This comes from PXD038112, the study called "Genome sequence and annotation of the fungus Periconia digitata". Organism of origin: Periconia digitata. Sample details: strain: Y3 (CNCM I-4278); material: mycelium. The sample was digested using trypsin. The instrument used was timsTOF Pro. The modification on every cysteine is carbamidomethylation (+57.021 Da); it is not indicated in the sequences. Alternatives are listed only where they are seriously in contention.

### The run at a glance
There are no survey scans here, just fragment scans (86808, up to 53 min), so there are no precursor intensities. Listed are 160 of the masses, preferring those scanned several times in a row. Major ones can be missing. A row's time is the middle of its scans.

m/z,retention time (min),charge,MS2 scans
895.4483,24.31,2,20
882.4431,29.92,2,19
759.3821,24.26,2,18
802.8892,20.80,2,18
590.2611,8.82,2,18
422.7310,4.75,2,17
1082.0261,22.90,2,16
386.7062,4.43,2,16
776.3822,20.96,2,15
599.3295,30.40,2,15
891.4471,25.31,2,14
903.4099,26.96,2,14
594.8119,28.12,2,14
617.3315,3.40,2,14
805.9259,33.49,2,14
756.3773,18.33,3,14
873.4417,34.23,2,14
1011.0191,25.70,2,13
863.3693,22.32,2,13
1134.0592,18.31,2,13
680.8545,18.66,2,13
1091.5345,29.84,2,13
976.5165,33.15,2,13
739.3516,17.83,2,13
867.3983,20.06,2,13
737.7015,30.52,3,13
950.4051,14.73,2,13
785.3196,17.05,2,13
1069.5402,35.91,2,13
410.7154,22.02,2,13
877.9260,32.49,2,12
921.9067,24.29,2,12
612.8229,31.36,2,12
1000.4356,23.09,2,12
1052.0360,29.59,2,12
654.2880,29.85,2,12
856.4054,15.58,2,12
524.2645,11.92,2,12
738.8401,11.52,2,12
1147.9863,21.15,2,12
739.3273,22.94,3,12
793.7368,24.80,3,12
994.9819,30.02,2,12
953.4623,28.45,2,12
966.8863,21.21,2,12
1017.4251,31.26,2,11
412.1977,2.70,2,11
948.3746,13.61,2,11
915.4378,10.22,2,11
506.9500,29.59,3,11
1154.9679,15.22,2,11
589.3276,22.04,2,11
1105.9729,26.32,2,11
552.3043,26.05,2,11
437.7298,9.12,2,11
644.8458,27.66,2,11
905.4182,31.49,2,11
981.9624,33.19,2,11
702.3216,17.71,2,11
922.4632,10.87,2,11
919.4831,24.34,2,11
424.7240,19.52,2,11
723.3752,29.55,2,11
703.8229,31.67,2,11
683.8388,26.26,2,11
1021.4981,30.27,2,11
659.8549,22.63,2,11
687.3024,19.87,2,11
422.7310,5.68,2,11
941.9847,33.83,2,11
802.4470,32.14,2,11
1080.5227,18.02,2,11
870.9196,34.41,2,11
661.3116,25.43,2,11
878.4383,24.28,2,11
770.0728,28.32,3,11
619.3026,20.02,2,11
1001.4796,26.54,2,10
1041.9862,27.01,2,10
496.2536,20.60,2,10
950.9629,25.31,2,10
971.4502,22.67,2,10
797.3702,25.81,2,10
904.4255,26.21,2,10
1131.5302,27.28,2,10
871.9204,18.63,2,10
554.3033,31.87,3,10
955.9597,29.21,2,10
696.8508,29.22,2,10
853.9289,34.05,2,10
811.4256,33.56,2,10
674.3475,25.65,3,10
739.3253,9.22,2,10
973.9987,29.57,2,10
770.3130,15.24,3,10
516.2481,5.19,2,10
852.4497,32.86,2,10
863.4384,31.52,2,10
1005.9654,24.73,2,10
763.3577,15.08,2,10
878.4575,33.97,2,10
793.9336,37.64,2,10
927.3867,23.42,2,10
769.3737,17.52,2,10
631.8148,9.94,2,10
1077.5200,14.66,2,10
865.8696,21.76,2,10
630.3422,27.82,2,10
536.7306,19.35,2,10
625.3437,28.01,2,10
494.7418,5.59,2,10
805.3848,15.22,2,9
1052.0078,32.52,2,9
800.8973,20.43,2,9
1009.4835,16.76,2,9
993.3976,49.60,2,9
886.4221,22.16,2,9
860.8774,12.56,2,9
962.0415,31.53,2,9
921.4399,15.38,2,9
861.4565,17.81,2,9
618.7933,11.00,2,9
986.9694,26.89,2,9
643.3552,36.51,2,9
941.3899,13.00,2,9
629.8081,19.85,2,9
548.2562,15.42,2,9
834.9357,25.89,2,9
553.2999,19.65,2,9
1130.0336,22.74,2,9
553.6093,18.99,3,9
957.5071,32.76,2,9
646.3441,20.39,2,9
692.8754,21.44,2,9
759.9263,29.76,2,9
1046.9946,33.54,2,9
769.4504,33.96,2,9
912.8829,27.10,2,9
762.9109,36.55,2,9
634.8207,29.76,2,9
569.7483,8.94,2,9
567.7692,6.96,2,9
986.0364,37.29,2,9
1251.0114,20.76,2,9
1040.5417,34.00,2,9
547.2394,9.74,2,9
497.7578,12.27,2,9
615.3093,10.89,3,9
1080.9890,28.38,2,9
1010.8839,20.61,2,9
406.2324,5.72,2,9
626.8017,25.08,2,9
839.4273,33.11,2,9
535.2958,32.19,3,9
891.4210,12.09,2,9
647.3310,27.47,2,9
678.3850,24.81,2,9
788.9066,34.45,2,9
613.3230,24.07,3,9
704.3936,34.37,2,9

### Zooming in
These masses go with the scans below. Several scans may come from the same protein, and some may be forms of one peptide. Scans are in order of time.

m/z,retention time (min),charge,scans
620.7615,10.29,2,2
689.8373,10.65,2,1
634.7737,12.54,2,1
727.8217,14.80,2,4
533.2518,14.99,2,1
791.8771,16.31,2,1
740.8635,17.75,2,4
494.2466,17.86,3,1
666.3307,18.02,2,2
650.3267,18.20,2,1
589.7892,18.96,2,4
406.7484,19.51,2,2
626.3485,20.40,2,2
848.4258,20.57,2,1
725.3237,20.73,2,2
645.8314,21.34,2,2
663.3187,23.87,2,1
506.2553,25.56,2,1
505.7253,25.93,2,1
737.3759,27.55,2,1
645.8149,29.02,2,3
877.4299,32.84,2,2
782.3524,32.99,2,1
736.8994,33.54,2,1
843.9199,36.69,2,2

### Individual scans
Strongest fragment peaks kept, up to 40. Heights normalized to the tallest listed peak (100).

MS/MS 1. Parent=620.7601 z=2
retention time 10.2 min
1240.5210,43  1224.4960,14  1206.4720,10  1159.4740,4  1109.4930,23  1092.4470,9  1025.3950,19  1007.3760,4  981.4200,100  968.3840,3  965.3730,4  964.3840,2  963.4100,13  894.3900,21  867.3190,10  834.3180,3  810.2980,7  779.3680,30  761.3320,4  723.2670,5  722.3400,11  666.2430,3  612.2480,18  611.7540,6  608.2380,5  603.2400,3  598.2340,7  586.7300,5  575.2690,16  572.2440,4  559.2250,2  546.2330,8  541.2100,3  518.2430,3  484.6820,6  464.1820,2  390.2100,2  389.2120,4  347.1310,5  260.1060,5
Interpreted peaks:
mz,ion
389.2120,y3 +NQK
575.2690,y5 +GE
722.3400,y6 +F
779.3680,y7 +G
894.3900,y8 +D
981.4200,y9 +S
1109.4930,y10 +Q
260.1060,b2 +MQ
347.1310,b3 +S
666.2430,b6 +DGF
723.2670,b7 +G
963.4100,y9-H2O
964.3840,y9-NH3
1092.4470,y10-NH3
546.2330,y10-H2O²⁺
834.3180,b8-H2O
611.7540,p-H2O²⁺
612.2480,p-NH3²⁺
1240.5210,p
Best hit: MQSDGFGENQK 99%

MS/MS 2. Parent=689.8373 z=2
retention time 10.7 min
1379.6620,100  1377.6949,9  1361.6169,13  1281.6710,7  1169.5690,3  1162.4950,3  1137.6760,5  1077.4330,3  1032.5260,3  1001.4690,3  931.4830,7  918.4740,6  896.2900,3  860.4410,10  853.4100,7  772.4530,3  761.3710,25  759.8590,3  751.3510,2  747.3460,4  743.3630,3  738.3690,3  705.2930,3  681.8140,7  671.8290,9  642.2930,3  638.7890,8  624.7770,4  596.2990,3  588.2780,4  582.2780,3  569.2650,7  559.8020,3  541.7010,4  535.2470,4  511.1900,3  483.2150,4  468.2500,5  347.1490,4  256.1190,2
Interpreted peaks:
mz,ion
761.3710,y7
860.4410,y8 +V
931.4830,y9 +A
1032.5260,y10 +T
747.3460,b8
743.3630,y7-H2O
Best hit: STASTAVETSTPAR 90%

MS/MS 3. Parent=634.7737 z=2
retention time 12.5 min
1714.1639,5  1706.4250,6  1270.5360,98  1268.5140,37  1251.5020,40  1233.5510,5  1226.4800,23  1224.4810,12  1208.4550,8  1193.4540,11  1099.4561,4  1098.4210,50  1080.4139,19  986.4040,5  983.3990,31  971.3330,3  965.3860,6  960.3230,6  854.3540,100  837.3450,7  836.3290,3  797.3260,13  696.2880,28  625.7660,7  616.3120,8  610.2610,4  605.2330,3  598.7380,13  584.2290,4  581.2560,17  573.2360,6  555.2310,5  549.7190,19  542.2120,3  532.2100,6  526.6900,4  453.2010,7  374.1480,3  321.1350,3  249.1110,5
Interpreted peaks:
mz,ion
453.2010,y3 +DYR
581.2560,y4 +Q
696.2880,y5 +D
797.3260,y6 +T
854.3540,y7 +G
983.3990,y8 +E
1098.4210,y9 +D
549.7190,y9²⁺
965.3860,y8-H2O
1080.4139,y9-H2O
555.2310,b6-H2O
625.7660,p-H2O²⁺
Best hit: GLDEGTDQDYR 99%

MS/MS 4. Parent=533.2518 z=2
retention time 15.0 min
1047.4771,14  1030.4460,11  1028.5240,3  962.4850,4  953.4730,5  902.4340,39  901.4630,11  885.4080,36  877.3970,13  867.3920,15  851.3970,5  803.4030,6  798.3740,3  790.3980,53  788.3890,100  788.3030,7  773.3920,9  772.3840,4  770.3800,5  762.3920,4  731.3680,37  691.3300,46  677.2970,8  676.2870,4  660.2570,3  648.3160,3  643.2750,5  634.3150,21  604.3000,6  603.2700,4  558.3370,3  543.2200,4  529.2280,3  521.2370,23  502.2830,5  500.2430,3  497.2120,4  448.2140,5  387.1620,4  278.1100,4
Interpreted peaks:
mz,ion
521.2370,y4
634.3150,y5 +I
731.3680,y6 +P
788.3890,y7 +G
902.4340,y8 +N
278.1100,b2 +YN
770.3800,y7-H2O
885.4080,y8-NH3
643.2750,b6-NH3
Best hit: YNGPIDCVK 99%

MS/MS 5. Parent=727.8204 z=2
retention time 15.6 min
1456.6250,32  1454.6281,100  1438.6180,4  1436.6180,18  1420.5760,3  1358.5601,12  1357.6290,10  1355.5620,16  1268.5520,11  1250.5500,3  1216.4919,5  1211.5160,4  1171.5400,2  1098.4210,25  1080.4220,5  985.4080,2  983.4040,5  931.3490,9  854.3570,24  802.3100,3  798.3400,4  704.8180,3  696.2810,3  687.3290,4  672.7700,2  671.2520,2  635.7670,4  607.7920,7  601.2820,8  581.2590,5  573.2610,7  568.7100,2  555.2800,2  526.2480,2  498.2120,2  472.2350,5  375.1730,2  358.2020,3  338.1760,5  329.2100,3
Against scan 3, this peptide measures about 186.09 Da heavier. Shared peaks include that scan's y4, y5, y7, y8 and y9.
Interpreted peaks:
mz,ion
338.1760,y2 +YR
581.2590,y4 +QD
696.2810,y5 +D
854.3570,y7 +GT
983.4040,y8 +E
1098.4210,y9 +D
1211.5160,y10 +L
1268.5520,y11 +G
1355.5620,y12 +S
472.2350,b5
601.2820,b6 +E
1080.4220,y9-H2O
1250.5500,y11-H2O
985.4080,b10-NH3
1454.6281,p
Best hit: VSGLDEGTDQDYR 99%

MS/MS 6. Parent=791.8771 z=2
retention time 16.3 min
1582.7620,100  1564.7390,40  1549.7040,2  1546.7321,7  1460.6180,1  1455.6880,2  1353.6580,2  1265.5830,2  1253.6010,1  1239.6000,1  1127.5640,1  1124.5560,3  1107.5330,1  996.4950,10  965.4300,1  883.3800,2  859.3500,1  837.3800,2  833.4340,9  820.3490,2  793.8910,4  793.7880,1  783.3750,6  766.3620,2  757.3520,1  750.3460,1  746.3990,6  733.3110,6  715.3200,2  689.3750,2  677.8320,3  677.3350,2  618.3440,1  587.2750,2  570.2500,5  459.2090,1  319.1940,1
Interpreted peaks:
mz,ion
319.1940,y3 +ATK
618.3440,y6 +LDA
689.3750,y7 +A
746.3990,y8 +G
833.4340,y9 +S
996.4950,y10 +Y
1124.5560,y11 +Q
1353.6580,y13 +TQ
677.3350,y13²⁺
587.2750,b5
750.3460,b6 +Y
837.3800,b7 +S
965.4300,b9 +GA
1107.5330,y11-NH3
570.2500,b5-NH3
733.3110,b6-NH3
820.3490,b7-NH3
783.3750,p-NH3²⁺
1582.7620,p
Best hit: QTTQQYSGALDAATK 99%

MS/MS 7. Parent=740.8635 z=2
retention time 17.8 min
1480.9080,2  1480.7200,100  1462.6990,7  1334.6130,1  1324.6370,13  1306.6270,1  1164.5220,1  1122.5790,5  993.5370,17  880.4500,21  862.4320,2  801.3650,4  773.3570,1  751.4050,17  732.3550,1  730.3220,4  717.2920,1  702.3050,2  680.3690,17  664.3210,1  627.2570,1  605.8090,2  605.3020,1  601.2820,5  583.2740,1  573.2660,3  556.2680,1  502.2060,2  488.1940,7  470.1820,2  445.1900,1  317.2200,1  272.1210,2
Interpreted peaks:
mz,ion
317.2200,y3 +GLK
680.3690,y6 +PEH
751.4050,y7 +A
880.4500,y8 +E
993.5370,y9 +I
1122.5790,y10 +E
605.3020,y11²⁺ +S
1324.6370,y12 +D
272.1210,b3 +GVD
488.1940,b5 +SE
601.2820,b6 +I
730.3220,b7 +E
801.3650,b8 +A
1164.5220,b11 +PEH
1334.6130,b13 +GL
862.4320,y8-H2O
1306.6270,y12-H2O
470.1820,b5-H2O
583.2740,b6-H2O
732.3550,p-NH3²⁺
1480.7200,p
445.1900,DSEI internal
Best hit: GVDSEIEAPEHGLK 99%

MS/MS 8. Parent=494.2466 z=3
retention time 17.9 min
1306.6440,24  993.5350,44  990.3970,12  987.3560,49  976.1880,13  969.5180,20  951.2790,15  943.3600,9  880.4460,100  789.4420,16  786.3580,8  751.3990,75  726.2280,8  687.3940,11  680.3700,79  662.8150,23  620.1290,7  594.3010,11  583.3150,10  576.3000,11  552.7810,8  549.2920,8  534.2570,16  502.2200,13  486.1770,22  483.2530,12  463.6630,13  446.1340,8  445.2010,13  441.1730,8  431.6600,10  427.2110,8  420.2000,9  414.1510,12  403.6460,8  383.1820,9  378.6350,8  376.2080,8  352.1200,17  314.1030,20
The same neutral mass as scan 7, in a different charge state and at about the same time. The peaks in common include scan 7's y6, y7, y8 and y9.
Interpreted peaks:
mz,ion
583.3150,y5
680.3700,y6 +P
751.3990,y7 +A
376.2080,y7²⁺
880.4460,y8 +E
993.5350,y9 +I
662.8150,y12²⁺ +DSE
552.7810,y10-H2O²⁺
1306.6440,y12-H2O
Best hit: GVDSEIEAPEHGLK 90%

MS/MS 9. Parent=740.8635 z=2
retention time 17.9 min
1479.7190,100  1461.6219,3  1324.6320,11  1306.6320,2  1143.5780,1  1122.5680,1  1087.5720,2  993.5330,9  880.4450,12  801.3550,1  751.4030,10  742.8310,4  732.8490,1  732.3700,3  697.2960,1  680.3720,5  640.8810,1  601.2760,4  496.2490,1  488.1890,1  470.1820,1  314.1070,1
Same precursor as scan 7 and at about the same time. Recurring here: scan 7's b6, b8, y6, y7, y8, y9, y10 and y12.
Interpreted peaks:
mz,ion
680.3720,y6
751.4030,y7 +A
880.4450,y8 +E
993.5330,y9 +I
1122.5680,y10 +E
1324.6320,y12 +DS
488.1890,b5
601.2760,b6 +I
801.3550,b8 +EA
1306.6320,y12-H2O
470.1820,b5-H2O
Best hit: GVDSEIEAPEHGLK 90%

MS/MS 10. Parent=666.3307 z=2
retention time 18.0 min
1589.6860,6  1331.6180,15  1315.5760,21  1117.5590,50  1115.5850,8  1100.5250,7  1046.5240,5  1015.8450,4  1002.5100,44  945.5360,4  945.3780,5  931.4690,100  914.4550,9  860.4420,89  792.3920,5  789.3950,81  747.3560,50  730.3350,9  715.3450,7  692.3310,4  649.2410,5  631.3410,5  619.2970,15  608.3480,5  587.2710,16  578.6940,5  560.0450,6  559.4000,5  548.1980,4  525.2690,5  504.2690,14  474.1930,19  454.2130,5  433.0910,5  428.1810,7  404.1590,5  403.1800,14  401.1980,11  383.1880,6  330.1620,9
Interpreted peaks:
mz,ion
789.3950,y7
860.4420,y8 +A
931.4690,y9 +A
1002.5100,y10 +A
1115.5850,y11 +I
330.1620,b3 +ESI
401.1980,b4 +A
914.4550,y9-NH3
383.1880,b4-H2O
525.2690,b6-H2O
Best hit: ESIAAAPSSELEK 90%
Likely interfering peptide: SEWALQDTQQK (2+), giving b4 474.1930, y5 619.2970, y6 747.3560, y9 1117.5590

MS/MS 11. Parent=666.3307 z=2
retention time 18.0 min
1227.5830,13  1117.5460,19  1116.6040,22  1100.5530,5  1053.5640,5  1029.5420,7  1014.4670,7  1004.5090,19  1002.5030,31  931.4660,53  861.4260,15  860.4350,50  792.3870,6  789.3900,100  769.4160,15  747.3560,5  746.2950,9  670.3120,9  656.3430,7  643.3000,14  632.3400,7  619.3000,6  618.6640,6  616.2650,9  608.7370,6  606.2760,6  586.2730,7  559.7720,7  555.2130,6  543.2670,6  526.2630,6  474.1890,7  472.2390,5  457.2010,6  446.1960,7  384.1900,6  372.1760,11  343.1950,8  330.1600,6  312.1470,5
Same precursor as scan 10 and at about the same time. The peaks in common include scan 10's b3, y7, y8, y9 and y10.
Interpreted peaks:
mz,ion
789.3900,y7
860.4350,y8 +A
931.4660,y9 +A
1002.5030,y10 +A
330.1600,b3 +ESI
472.2390,b5 +AA
543.2670,b6 +A
312.1470,b3-H2O
343.1950,SIAA internal
372.1760,ELE internal
Best hit: ESIAAAPSSELEK 90%

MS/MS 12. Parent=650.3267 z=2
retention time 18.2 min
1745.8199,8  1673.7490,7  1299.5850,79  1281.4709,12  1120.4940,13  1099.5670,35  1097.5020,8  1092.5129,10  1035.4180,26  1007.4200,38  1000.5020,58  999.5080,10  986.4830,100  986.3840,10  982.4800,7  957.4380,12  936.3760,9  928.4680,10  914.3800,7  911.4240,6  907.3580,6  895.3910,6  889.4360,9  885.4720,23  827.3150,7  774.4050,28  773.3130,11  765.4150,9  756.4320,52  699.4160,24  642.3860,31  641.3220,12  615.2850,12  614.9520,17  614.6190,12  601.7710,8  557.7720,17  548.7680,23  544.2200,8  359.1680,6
Interpreted peaks:
mz,ion
642.3860,y6
699.4160,y7 +G
756.4320,y8 +G
885.4720,y9 +E
1000.5020,y10 +D
1099.5670,y11 +V
544.2200,b5
982.4800,y10-H2O
641.3220,p-H2O²⁺
Best hit: AEVDEGGPSAIVR 99%

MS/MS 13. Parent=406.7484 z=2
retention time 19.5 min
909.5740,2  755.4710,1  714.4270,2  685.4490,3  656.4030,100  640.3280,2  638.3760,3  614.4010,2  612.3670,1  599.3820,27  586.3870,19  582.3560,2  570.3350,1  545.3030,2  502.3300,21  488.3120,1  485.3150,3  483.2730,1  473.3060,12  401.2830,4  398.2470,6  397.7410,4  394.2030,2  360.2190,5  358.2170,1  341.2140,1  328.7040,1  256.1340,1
Interpreted peaks:
mz,ion
401.2830,y3 +LLR
502.3300,y4 +T
599.3820,y5 +P
656.4030,y6 +G
328.7040,y6²⁺
755.4710,y7 +V
638.3760,b7
582.3560,y5-NH3
394.2030,b5-H2O
397.7410,p-H2O²⁺
Best hit: GVGPTLLR 99%

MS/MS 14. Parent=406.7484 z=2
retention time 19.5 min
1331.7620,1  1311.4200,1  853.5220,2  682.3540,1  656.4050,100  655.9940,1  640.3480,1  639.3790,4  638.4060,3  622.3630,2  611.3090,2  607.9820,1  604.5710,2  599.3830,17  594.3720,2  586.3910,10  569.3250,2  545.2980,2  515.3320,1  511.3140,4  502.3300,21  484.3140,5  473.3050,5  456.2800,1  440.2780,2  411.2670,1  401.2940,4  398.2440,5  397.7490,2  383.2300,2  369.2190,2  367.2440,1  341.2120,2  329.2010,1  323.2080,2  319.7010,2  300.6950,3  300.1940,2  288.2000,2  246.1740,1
The same precursor as scan 13 and at about the same time. The peaks in common include that scan's y4, y5 and y6.
Interpreted peaks:
mz,ion
288.2000,y2 +LR
502.3300,y4 +TL
599.3830,y5 +P
300.1940,y5²⁺
656.4050,y6 +G
484.3140,y4-H2O
639.3790,y6-NH3
319.7010,y6-H2O²⁺
397.7490,p-H2O²⁺
Best hit: GVGPTLLR 99%

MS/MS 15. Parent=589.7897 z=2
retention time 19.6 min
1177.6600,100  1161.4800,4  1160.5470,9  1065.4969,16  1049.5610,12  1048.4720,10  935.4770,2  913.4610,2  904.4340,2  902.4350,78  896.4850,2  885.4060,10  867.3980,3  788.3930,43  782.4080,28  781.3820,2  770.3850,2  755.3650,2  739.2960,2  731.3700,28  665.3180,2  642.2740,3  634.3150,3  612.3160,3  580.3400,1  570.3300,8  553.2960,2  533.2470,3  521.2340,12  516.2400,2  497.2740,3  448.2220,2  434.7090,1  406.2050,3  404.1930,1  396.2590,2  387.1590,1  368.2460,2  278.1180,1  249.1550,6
Compared with scan 4, the neutral mass is about 113.08 Da heavier. Recurring here: scan 4's y4, y5, y6, y7 and y8.
Interpreted peaks:
mz,ion
406.2050,y3 +CVK
521.2340,y4 +D
634.3150,y5 +I
731.3700,y6 +P
788.3930,y7 +G
902.4350,y8 +N
1065.4969,y9 +Y
533.2470,y9²⁺
448.2220,b4
770.3850,y7-H2O
885.4060,y8-NH3
1048.4720,y9-NH3
755.3650,b7-H2O
249.1550,a2
Best hit: LYNGPIDCVK 99%

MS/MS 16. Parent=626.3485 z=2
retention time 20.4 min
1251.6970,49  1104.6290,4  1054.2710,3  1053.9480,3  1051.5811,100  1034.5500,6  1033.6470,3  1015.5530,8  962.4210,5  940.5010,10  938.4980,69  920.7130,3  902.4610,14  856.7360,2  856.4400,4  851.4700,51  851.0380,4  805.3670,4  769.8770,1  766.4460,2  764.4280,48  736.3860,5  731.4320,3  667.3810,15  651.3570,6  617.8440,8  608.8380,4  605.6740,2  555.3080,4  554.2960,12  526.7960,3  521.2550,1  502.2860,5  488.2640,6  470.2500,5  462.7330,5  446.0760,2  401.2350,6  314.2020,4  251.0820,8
Interpreted peaks:
mz,ion
554.2960,y4
667.3810,y5 +I
764.4280,y6 +P
851.4700,y7 +S
938.4980,y8 +S
1051.5811,y9 +L
314.2020,b3 +TVL
401.2350,b4 +S
488.2640,b5 +S
1034.5500,y9-NH3
470.2500,b5-H2O
617.8440,p-NH3²⁺
1251.6970,p
Best hit: TVLSSPIEHIR 99%

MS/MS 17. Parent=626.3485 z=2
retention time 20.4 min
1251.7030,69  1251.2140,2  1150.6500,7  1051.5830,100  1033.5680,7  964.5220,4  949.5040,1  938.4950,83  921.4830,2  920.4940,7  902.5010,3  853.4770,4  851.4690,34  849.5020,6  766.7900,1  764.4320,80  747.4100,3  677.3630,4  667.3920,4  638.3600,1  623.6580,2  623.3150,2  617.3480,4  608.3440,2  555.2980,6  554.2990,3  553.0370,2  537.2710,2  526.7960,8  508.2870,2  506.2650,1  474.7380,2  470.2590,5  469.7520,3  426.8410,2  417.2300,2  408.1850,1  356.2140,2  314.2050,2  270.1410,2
The same precursor as scan 16 and at about the same time. Recurring here: scan 16's b3, y4, y5, y6, y7, y8 and y9.
Interpreted peaks:
mz,ion
554.2990,y4
667.3920,y5 +I
764.4320,y6 +P
851.4690,y7 +S
938.4950,y8 +S
469.7520,y8²⁺
1051.5830,y9 +L
1150.6500,y10 +V
314.2050,b3 +TVL
537.2710,y4-NH3
747.4100,y6-NH3
417.2300,y7-H2O²⁺
920.4940,y8-H2O
921.4830,y8-NH3
1033.5680,y9-H2O
470.2590,b5-H2O
617.3480,p-H2O²⁺
1251.7030,p
Best hit: TVLSSPIEHIR 99%

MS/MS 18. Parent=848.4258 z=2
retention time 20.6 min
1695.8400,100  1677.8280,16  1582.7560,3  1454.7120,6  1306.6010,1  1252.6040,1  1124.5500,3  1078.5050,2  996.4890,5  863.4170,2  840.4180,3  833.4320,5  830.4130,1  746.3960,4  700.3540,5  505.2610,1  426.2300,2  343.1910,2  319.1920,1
Compared with scan 6, the neutral mass is about 113.10 Da heavier. Recurring here: scan 6's y3, y8, y9, y10 and y11. Moved by the same mass: scan 6's b9 to 1078.5050 (b10 here).
Interpreted peaks:
mz,ion
319.1920,y3 +ATK
505.2610,y5 +DA
746.3960,y8 +GAL
833.4320,y9 +S
996.4890,y10 +Y
1124.5500,y11 +Q
1252.6040,y12 +Q
1454.7120,y14 +TT
1582.7560,y15 +Q
343.1910,b3 +LQT
700.3540,b6 +TQQ
863.4170,b7 +Y
1078.5050,b10 +SGA
1306.6010,b12 +LD
426.2300,b4-H2O
1695.8400,p
Best hit: LQTTQQYSGALDAATK 99%

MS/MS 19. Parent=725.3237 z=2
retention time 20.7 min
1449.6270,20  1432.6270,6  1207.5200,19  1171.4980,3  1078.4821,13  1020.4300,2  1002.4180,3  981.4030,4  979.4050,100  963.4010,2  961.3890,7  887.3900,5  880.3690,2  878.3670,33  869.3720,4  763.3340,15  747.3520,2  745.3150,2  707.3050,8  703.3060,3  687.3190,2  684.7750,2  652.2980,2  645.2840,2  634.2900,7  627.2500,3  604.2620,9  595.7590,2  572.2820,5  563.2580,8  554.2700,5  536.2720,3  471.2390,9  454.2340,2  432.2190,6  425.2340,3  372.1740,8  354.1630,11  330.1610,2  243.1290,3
Interpreted peaks:
mz,ion
432.2190,y3 +EQR
563.2580,y4 +M
634.2900,y5 +A
763.3340,y6 +E
878.3670,y7 +D
979.4050,y8 +T
1078.4821,y9 +V
1207.5200,y10 +E
604.2620,y10²⁺
243.1290,b2 +EI
372.1740,b3 +E
471.2390,b4 +V
572.2820,b5 +T
687.3190,b6 +D
887.3900,b8 +EA
745.3150,y6-H2O
961.3890,y8-H2O
595.7590,y10-NH3²⁺
652.2980,y11-NH3²⁺
354.1630,b3-H2O
554.2700,b5-H2O
869.3720,b8-H2O
330.1610,EVT internal
Best hit: EIEVTDEAMEQR 99%

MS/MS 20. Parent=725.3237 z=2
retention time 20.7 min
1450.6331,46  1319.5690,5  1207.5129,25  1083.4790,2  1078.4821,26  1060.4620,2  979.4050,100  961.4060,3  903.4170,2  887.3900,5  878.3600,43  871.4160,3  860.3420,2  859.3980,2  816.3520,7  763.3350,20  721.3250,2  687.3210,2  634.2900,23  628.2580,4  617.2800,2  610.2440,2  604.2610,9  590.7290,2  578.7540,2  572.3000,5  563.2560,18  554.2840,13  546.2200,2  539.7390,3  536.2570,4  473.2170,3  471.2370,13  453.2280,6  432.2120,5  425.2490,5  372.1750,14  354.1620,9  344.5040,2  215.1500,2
Same precursor as scan 19 and at about the same time. Recurring here: scan 19's y4, y5, y6, y7, y8, y9, y10 and y10²⁺.
Interpreted peaks:
mz,ion
432.2120,y3 +EQR
563.2560,y4 +M
634.2900,y5 +A
763.3350,y6 +E
878.3600,y7 +D
979.4050,y8 +T
1078.4821,y9 +V
539.7390,y9²⁺
1207.5129,y10 +E
604.2610,y10²⁺
372.1750,b3 +EIE
471.2370,b4 +V
687.3210,b6 +TD
816.3520,b7 +E
887.3900,b8 +A
546.2200,y4-NH3
860.3420,y7-H2O
961.4060,y8-H2O
1060.4620,y9-H2O
354.1620,b3-H2O
453.2280,b4-H2O
554.2840,b5-H2O
859.3980,a8
Best hit: EIEVTDEAMEQR 99%

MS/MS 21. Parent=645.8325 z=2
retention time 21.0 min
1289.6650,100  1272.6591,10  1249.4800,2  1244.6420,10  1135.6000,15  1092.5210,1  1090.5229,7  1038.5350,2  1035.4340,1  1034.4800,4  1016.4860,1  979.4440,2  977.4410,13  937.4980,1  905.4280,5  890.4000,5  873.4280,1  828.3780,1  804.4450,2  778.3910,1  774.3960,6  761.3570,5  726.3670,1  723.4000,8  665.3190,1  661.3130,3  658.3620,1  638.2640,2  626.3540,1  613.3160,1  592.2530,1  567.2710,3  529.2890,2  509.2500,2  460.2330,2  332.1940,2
Interpreted peaks:
mz,ion
460.2330,y4
761.3570,y7 +DVS
890.4000,y8 +E
977.4410,y9 +S
1090.5229,y10 +L
726.3670,b7-H2O
Best hit: SLLSEDVSEPSK 80%

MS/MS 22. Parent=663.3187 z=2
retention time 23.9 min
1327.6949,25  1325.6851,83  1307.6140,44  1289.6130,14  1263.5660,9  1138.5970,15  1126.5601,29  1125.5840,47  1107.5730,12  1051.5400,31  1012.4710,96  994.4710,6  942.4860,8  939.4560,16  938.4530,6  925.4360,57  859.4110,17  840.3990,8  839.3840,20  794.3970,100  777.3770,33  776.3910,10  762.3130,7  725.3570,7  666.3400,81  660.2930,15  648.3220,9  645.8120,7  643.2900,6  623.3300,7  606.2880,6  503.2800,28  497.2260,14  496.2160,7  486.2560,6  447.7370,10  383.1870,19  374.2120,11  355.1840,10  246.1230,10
Interpreted peaks:
mz,ion
503.2800,y4
666.3400,y5 +Y
794.3970,y6 +Q
925.4360,y7 +M
1012.4710,y8 +S
660.2930,b6
486.2560,y4-NH3
648.3220,y5-H2O
776.3910,y6-H2O
777.3770,y6-NH3
383.1870,b4-H2O
Best hit: EALSMQYENLK 99%

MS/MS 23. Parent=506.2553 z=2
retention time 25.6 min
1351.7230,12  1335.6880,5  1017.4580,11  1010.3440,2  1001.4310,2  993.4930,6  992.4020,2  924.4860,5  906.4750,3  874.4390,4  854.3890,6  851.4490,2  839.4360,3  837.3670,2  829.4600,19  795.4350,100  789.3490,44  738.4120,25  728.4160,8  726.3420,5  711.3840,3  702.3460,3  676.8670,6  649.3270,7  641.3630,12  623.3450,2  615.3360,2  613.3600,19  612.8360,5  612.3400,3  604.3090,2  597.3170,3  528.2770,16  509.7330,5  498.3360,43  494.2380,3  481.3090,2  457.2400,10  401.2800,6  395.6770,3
Interpreted peaks:
mz,ion
457.2400,y3 +FYK
528.2770,y4 +A
641.3630,y5 +L
738.4120,y6 +P
795.4350,y7 +G
924.4860,y8 +E
702.3460,b7
906.4750,y8-H2O
Best hit: SEGPLAFYK 99%
Likely interfering peptide: YQRPEDIDPILR (3+), giving y4 498.3360, y5 613.3600, b6 789.3490, b8 1017.4580, y11 1351.7230

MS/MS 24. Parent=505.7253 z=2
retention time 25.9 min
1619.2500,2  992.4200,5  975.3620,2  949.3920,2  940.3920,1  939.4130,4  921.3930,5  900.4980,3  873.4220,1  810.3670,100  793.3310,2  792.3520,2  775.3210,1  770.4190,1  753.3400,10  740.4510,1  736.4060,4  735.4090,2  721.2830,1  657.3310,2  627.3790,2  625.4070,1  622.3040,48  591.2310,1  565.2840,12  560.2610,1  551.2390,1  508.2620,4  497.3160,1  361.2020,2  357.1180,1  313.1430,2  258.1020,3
Interpreted peaks:
mz,ion
508.2620,y3 +FWR
565.2840,y4 +G
622.3040,y5 +G
753.3400,y6 +M
810.3670,y7 +G
939.4130,y8 +E
793.3310,y7-NH3
921.3930,y8-H2O
Best hit: AEGMGGFWR 99%

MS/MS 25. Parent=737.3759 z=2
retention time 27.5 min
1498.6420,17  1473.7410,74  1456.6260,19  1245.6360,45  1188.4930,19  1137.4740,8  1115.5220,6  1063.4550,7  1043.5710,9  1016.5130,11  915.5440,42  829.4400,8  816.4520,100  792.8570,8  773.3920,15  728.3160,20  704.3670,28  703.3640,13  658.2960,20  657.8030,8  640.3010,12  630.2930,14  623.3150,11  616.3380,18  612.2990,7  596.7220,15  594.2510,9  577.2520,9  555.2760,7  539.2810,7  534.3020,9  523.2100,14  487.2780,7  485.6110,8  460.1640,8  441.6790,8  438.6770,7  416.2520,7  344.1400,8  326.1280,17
Interpreted peaks:
mz,ion
416.2520,y4
616.3380,y6 +EA
703.3640,y7 +S
816.4520,y8 +I
1043.5710,y10 +QV
1245.6360,y12 +DS
623.3150,y12²⁺
344.1400,b3 +EVD
658.2960,b6 +SQV
326.1280,b3-H2O
640.3010,b6-H2O
1473.7410,p
Best hit: EVDSQVISEAVAAR 99%

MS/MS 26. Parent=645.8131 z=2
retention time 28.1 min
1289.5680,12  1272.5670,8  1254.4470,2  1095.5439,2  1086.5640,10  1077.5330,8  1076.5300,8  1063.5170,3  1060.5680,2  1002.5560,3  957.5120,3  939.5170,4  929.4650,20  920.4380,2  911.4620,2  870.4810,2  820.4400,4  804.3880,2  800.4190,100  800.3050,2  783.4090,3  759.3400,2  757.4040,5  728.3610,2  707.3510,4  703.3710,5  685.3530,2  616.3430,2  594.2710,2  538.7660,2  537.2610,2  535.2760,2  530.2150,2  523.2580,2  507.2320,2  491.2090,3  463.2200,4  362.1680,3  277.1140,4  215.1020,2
Interpreted peaks:
mz,ion
616.3430,y5
703.3710,y6 +S
800.4190,y7 +P
929.4650,y8 +E
1076.5300,y9 +F
538.7660,y9²⁺
215.1020,b2 +DV
362.1680,b3 +F
491.2090,b4 +E
685.3530,y6-H2O
783.4090,y7-NH3
911.4620,y8-H2O
277.1140,FE internal
1077.5330,y9 isotope
Best hit: DVFEPSQLAER 99%

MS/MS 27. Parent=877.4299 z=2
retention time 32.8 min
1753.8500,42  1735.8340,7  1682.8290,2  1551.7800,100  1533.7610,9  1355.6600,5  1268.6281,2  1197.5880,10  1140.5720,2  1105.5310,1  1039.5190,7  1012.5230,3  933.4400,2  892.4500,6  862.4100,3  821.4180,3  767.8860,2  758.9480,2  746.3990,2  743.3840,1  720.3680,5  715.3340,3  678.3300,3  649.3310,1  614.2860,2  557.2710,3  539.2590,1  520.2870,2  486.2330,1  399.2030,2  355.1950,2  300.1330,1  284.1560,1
Interpreted peaks:
mz,ion
520.2870,y4
649.3310,y5 +E
720.3680,y6 +A
821.4180,y7 +T
892.4500,y8 +A
1039.5190,y9 +F
1140.5720,y10 +T
1197.5880,y11 +G
1268.6281,y12 +A
1355.6600,y13 +S
678.3300,y13²⁺
1551.7800,y15 +PV
1682.8290,y16 +M
300.1330,b3 +AMP
399.2030,b4 +V
486.2330,b5 +S
557.2710,b6 +A
614.2860,b7 +G
715.3340,b8 +T
862.4100,b9 +F
933.4400,b10 +A
1105.5310,b12 +TA
1533.7610,y15-H2O
767.8860,y15-NH3²⁺
539.2590,b6-H2O
1753.8500,p
355.1950,PVSA internal
Best hit: AMPVSAGTFATAEITMR 99%

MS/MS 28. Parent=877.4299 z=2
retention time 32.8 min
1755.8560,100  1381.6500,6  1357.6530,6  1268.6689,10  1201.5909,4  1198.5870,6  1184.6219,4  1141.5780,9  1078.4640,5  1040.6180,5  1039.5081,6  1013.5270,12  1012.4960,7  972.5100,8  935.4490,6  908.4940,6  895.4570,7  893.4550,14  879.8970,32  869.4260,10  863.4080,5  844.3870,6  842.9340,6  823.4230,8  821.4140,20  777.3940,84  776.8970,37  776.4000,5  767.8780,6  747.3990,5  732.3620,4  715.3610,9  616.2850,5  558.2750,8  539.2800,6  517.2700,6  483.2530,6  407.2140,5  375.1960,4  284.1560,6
Interpreted peaks:
mz,ion
407.2140,y3 +TMR
821.4140,y7
1039.5081,y9 +FA
776.4000,y15²⁺
767.8780,y15-NH3²⁺
844.3870,b9-H2O
Best hit: AMPVSAGTFATAEITMR 90%

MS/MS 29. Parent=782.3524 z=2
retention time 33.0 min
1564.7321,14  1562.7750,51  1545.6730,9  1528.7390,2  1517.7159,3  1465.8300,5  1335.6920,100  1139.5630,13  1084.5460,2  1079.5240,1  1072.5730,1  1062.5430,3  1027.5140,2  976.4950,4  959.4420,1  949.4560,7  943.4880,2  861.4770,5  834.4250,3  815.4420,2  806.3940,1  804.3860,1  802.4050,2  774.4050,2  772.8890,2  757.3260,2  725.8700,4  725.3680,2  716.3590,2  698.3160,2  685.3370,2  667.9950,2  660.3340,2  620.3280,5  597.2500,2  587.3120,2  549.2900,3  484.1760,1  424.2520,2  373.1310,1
Interpreted peaks:
mz,ion
834.4250,y7
949.4560,y8 +D
1062.5430,y9 +L
373.1310,b4
484.1760,b5-H2O
597.2500,b6-H2O
Best hit: EGADELDEWATLSK 90%

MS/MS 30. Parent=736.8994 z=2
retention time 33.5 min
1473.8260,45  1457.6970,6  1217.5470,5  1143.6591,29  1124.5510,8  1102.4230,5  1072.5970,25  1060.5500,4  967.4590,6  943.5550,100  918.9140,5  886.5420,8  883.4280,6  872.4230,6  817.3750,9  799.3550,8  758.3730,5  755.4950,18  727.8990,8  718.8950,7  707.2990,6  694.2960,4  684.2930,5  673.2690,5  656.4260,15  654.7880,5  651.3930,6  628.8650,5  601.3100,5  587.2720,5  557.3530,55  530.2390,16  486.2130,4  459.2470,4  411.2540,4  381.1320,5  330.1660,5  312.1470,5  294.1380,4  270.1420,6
Interpreted peaks:
mz,ion
656.4260,y6
755.4950,y7 +V
886.5420,y8 +M
943.5550,y9 +G
1072.5970,y10 +E
1143.6591,y11 +A
628.8650,y12²⁺ +L
330.1660,b3 +ESL
530.2390,b5 +AE
587.2720,b6 +G
817.3750,b8 +MV
799.3550,b8-H2O
727.8990,p-H2O²⁺
Best hit: ESLAEGMVVPVTIK 99%

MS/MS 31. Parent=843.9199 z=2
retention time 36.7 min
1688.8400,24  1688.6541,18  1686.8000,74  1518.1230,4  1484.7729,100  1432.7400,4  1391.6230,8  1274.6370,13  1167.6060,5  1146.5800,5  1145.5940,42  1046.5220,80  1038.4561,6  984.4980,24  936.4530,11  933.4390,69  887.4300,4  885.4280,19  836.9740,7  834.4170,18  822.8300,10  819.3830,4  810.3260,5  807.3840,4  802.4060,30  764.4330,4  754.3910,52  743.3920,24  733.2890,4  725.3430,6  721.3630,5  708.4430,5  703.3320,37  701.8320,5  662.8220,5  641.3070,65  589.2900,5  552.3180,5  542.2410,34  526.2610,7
Interpreted peaks:
mz,ion
589.2900,y5
703.3320,y6 +N
802.4060,y7 +V
933.4390,y8 +M
1046.5220,y9 +I
1145.5940,y10 +V
1274.6370,y11 +E
1484.7729,y13 +PL
542.2410,b5
641.3070,b6 +V
754.3910,b7 +I
885.4280,b8 +M
984.4980,b9 +V
Best hit: SDPLEVIMVNDEVAR 99%

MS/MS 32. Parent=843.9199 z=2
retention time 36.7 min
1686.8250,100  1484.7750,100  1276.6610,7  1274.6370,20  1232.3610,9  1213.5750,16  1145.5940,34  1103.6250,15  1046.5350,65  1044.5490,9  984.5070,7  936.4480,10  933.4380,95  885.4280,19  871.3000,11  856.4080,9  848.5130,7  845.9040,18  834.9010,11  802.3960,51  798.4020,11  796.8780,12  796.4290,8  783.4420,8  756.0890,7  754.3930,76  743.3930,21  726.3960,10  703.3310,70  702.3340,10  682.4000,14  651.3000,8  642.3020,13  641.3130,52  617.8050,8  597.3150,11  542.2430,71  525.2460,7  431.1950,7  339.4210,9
Same precursor as scan 31 and at about the same time. The peaks in common include that scan's b9, y6, y7, y8, y9, y10, y11 and y13.
Interpreted peaks:
mz,ion
703.3310,y6
802.3960,y7 +V
933.4380,y8 +M
1046.5350,y9 +I
1145.5940,y10 +V
1274.6370,y11 +E
1484.7750,y13 +PL
542.2430,b5
641.3130,b6 +V
754.3930,b7 +I
885.4280,b8 +M
984.5070,b9 +V
1213.5750,b11 +ND
726.3960,a7
834.9010,p-H2O²⁺
1686.8250,p
Best hit: SDPLEVIMVNDEVAR 99%

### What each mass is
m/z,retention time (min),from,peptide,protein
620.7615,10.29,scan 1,MQSDGFGENQK,Mitochondrial carnitine/acylcarnitine carrier protein (A0A9W4UN18)
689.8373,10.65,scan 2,STASTAVETSTPAR,Uncharacterized protein (A0A9W4XVW0)
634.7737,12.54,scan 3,GLDEGTDQDYR,Transcription elongation factor Spt6 (A0A9W4UUK2)
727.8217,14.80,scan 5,VSGLDEGTDQDYR,Transcription elongation factor Spt6 (A0A9W4UUK2)
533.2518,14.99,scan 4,YNGPIDCVK,Mitochondrial carnitine/acylcarnitine carrier protein (A0A9W4UN18)
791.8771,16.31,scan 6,QTTQQYSGALDAATK,Mitochondrial carnitine/acylcarnitine carrier protein (A0A9W4UN18)
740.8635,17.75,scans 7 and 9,GVDSEIEAPEHGLK,Mitochondrial carnitine/acylcarnitine carrier protein (A0A9W4UN18)
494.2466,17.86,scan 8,GVDSEIEAPEHGLK,Mitochondrial carnitine/acylcarnitine carrier protein (A0A9W4UN18)
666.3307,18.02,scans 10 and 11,ESIAAAPSSELEK,Uncharacterized protein (A0A9W4XVW0)
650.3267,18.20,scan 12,AEVDEGGPSAIVR,Transcription elongation factor Spt6 (A0A9W4UUK2)
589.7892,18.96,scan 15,LYNGPIDCVK,Mitochondrial carnitine/acylcarnitine carrier protein (A0A9W4UN18)
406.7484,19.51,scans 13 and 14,GVGPTLLR,Mitochondrial carnitine/acylcarnitine carrier protein (A0A9W4UN18)
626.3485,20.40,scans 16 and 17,TVLSSPIEHIR,Mitochondrial carnitine/acylcarnitine carrier protein (A0A9W4UN18)
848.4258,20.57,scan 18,LQTTQQYSGALDAATK,Mitochondrial carnitine/acylcarnitine carrier protein (A0A9W4UN18)
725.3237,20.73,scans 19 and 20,EIEVTDEAMEQR,Transcription elongation factor Spt6 (A0A9W4UUK2)
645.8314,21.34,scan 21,SLLSEDVSEPSK (uncertain),"Uncharacterized protein (A0A9W4XVW0), if the peptide is right"
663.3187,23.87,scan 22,EALSMQYENLK,Transcription elongation factor Spt6 (A0A9W4UUK2)
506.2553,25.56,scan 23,SEGPLAFYK,Mitochondrial carnitine/acylcarnitine carrier protein (A0A9W4UN18)
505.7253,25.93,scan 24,AEGMGGFWR,Mitochondrial carnitine/acylcarnitine carrier protein (A0A9W4UN18)
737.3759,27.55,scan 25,EVDSQVISEAVAAR,Uncharacterized protein (A0A9W4XVW0)
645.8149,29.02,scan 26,DVFEPSQLAER,Transcription elongation factor Spt6 (A0A9W4UUK2)
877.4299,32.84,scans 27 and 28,AMPVSAGTFATAEITMR,Mitochondrial carnitine/acylcarnitine carrier protein (A0A9W4UN18)
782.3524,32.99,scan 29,EGADELDEWATLSK,Uncharacterized protein (A0A9W4XVW0)
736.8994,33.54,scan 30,ESLAEGMVVPVTIK,Transcription elongation factor Spt6 (A0A9W4UUK2)
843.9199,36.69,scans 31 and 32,SDPLEVIMVNDEVAR,Transcription elongation factor Spt6 (A0A9W4UUK2)

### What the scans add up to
- Scans 1, 4, 6, 7, 8, 9, 13, 14, 15, 16, 17, 18, 23, 24, 27 and 28: 11 peptides of Mitochondrial carnitine/acylcarnitine carrier protein (PDIGIT_LOCUS12117, A0A9W4UN18). These scans cover residues 2-15, 45-60, 64-72, 129-139, 152-161, 243-253 and 267-300 of its 303 residues.
- Scans 2, 10, 11, 25 and 29: 4 peptides of Uncharacterized protein (PDIGIT_LOCUS8169, A0A9W4XVW0). These scans cover residues 1527-1540, 3015-3027, 4718-4731 and 4941-4954 of its 5413 residues. Scan 21 may belong here too.
- Scans 3, 5, 12, 19, 20, 22, 26, 30, 31 and 32: 8 peptides of Transcription elongation factor Spt6 (PDIGIT_LOCUS15672, A0A9W4UUK2). These scans cover residues 190-202, 236-246, 273-284, 387-397, 802-816, 1010-1022 and 1093-1106 of its 1416 residues.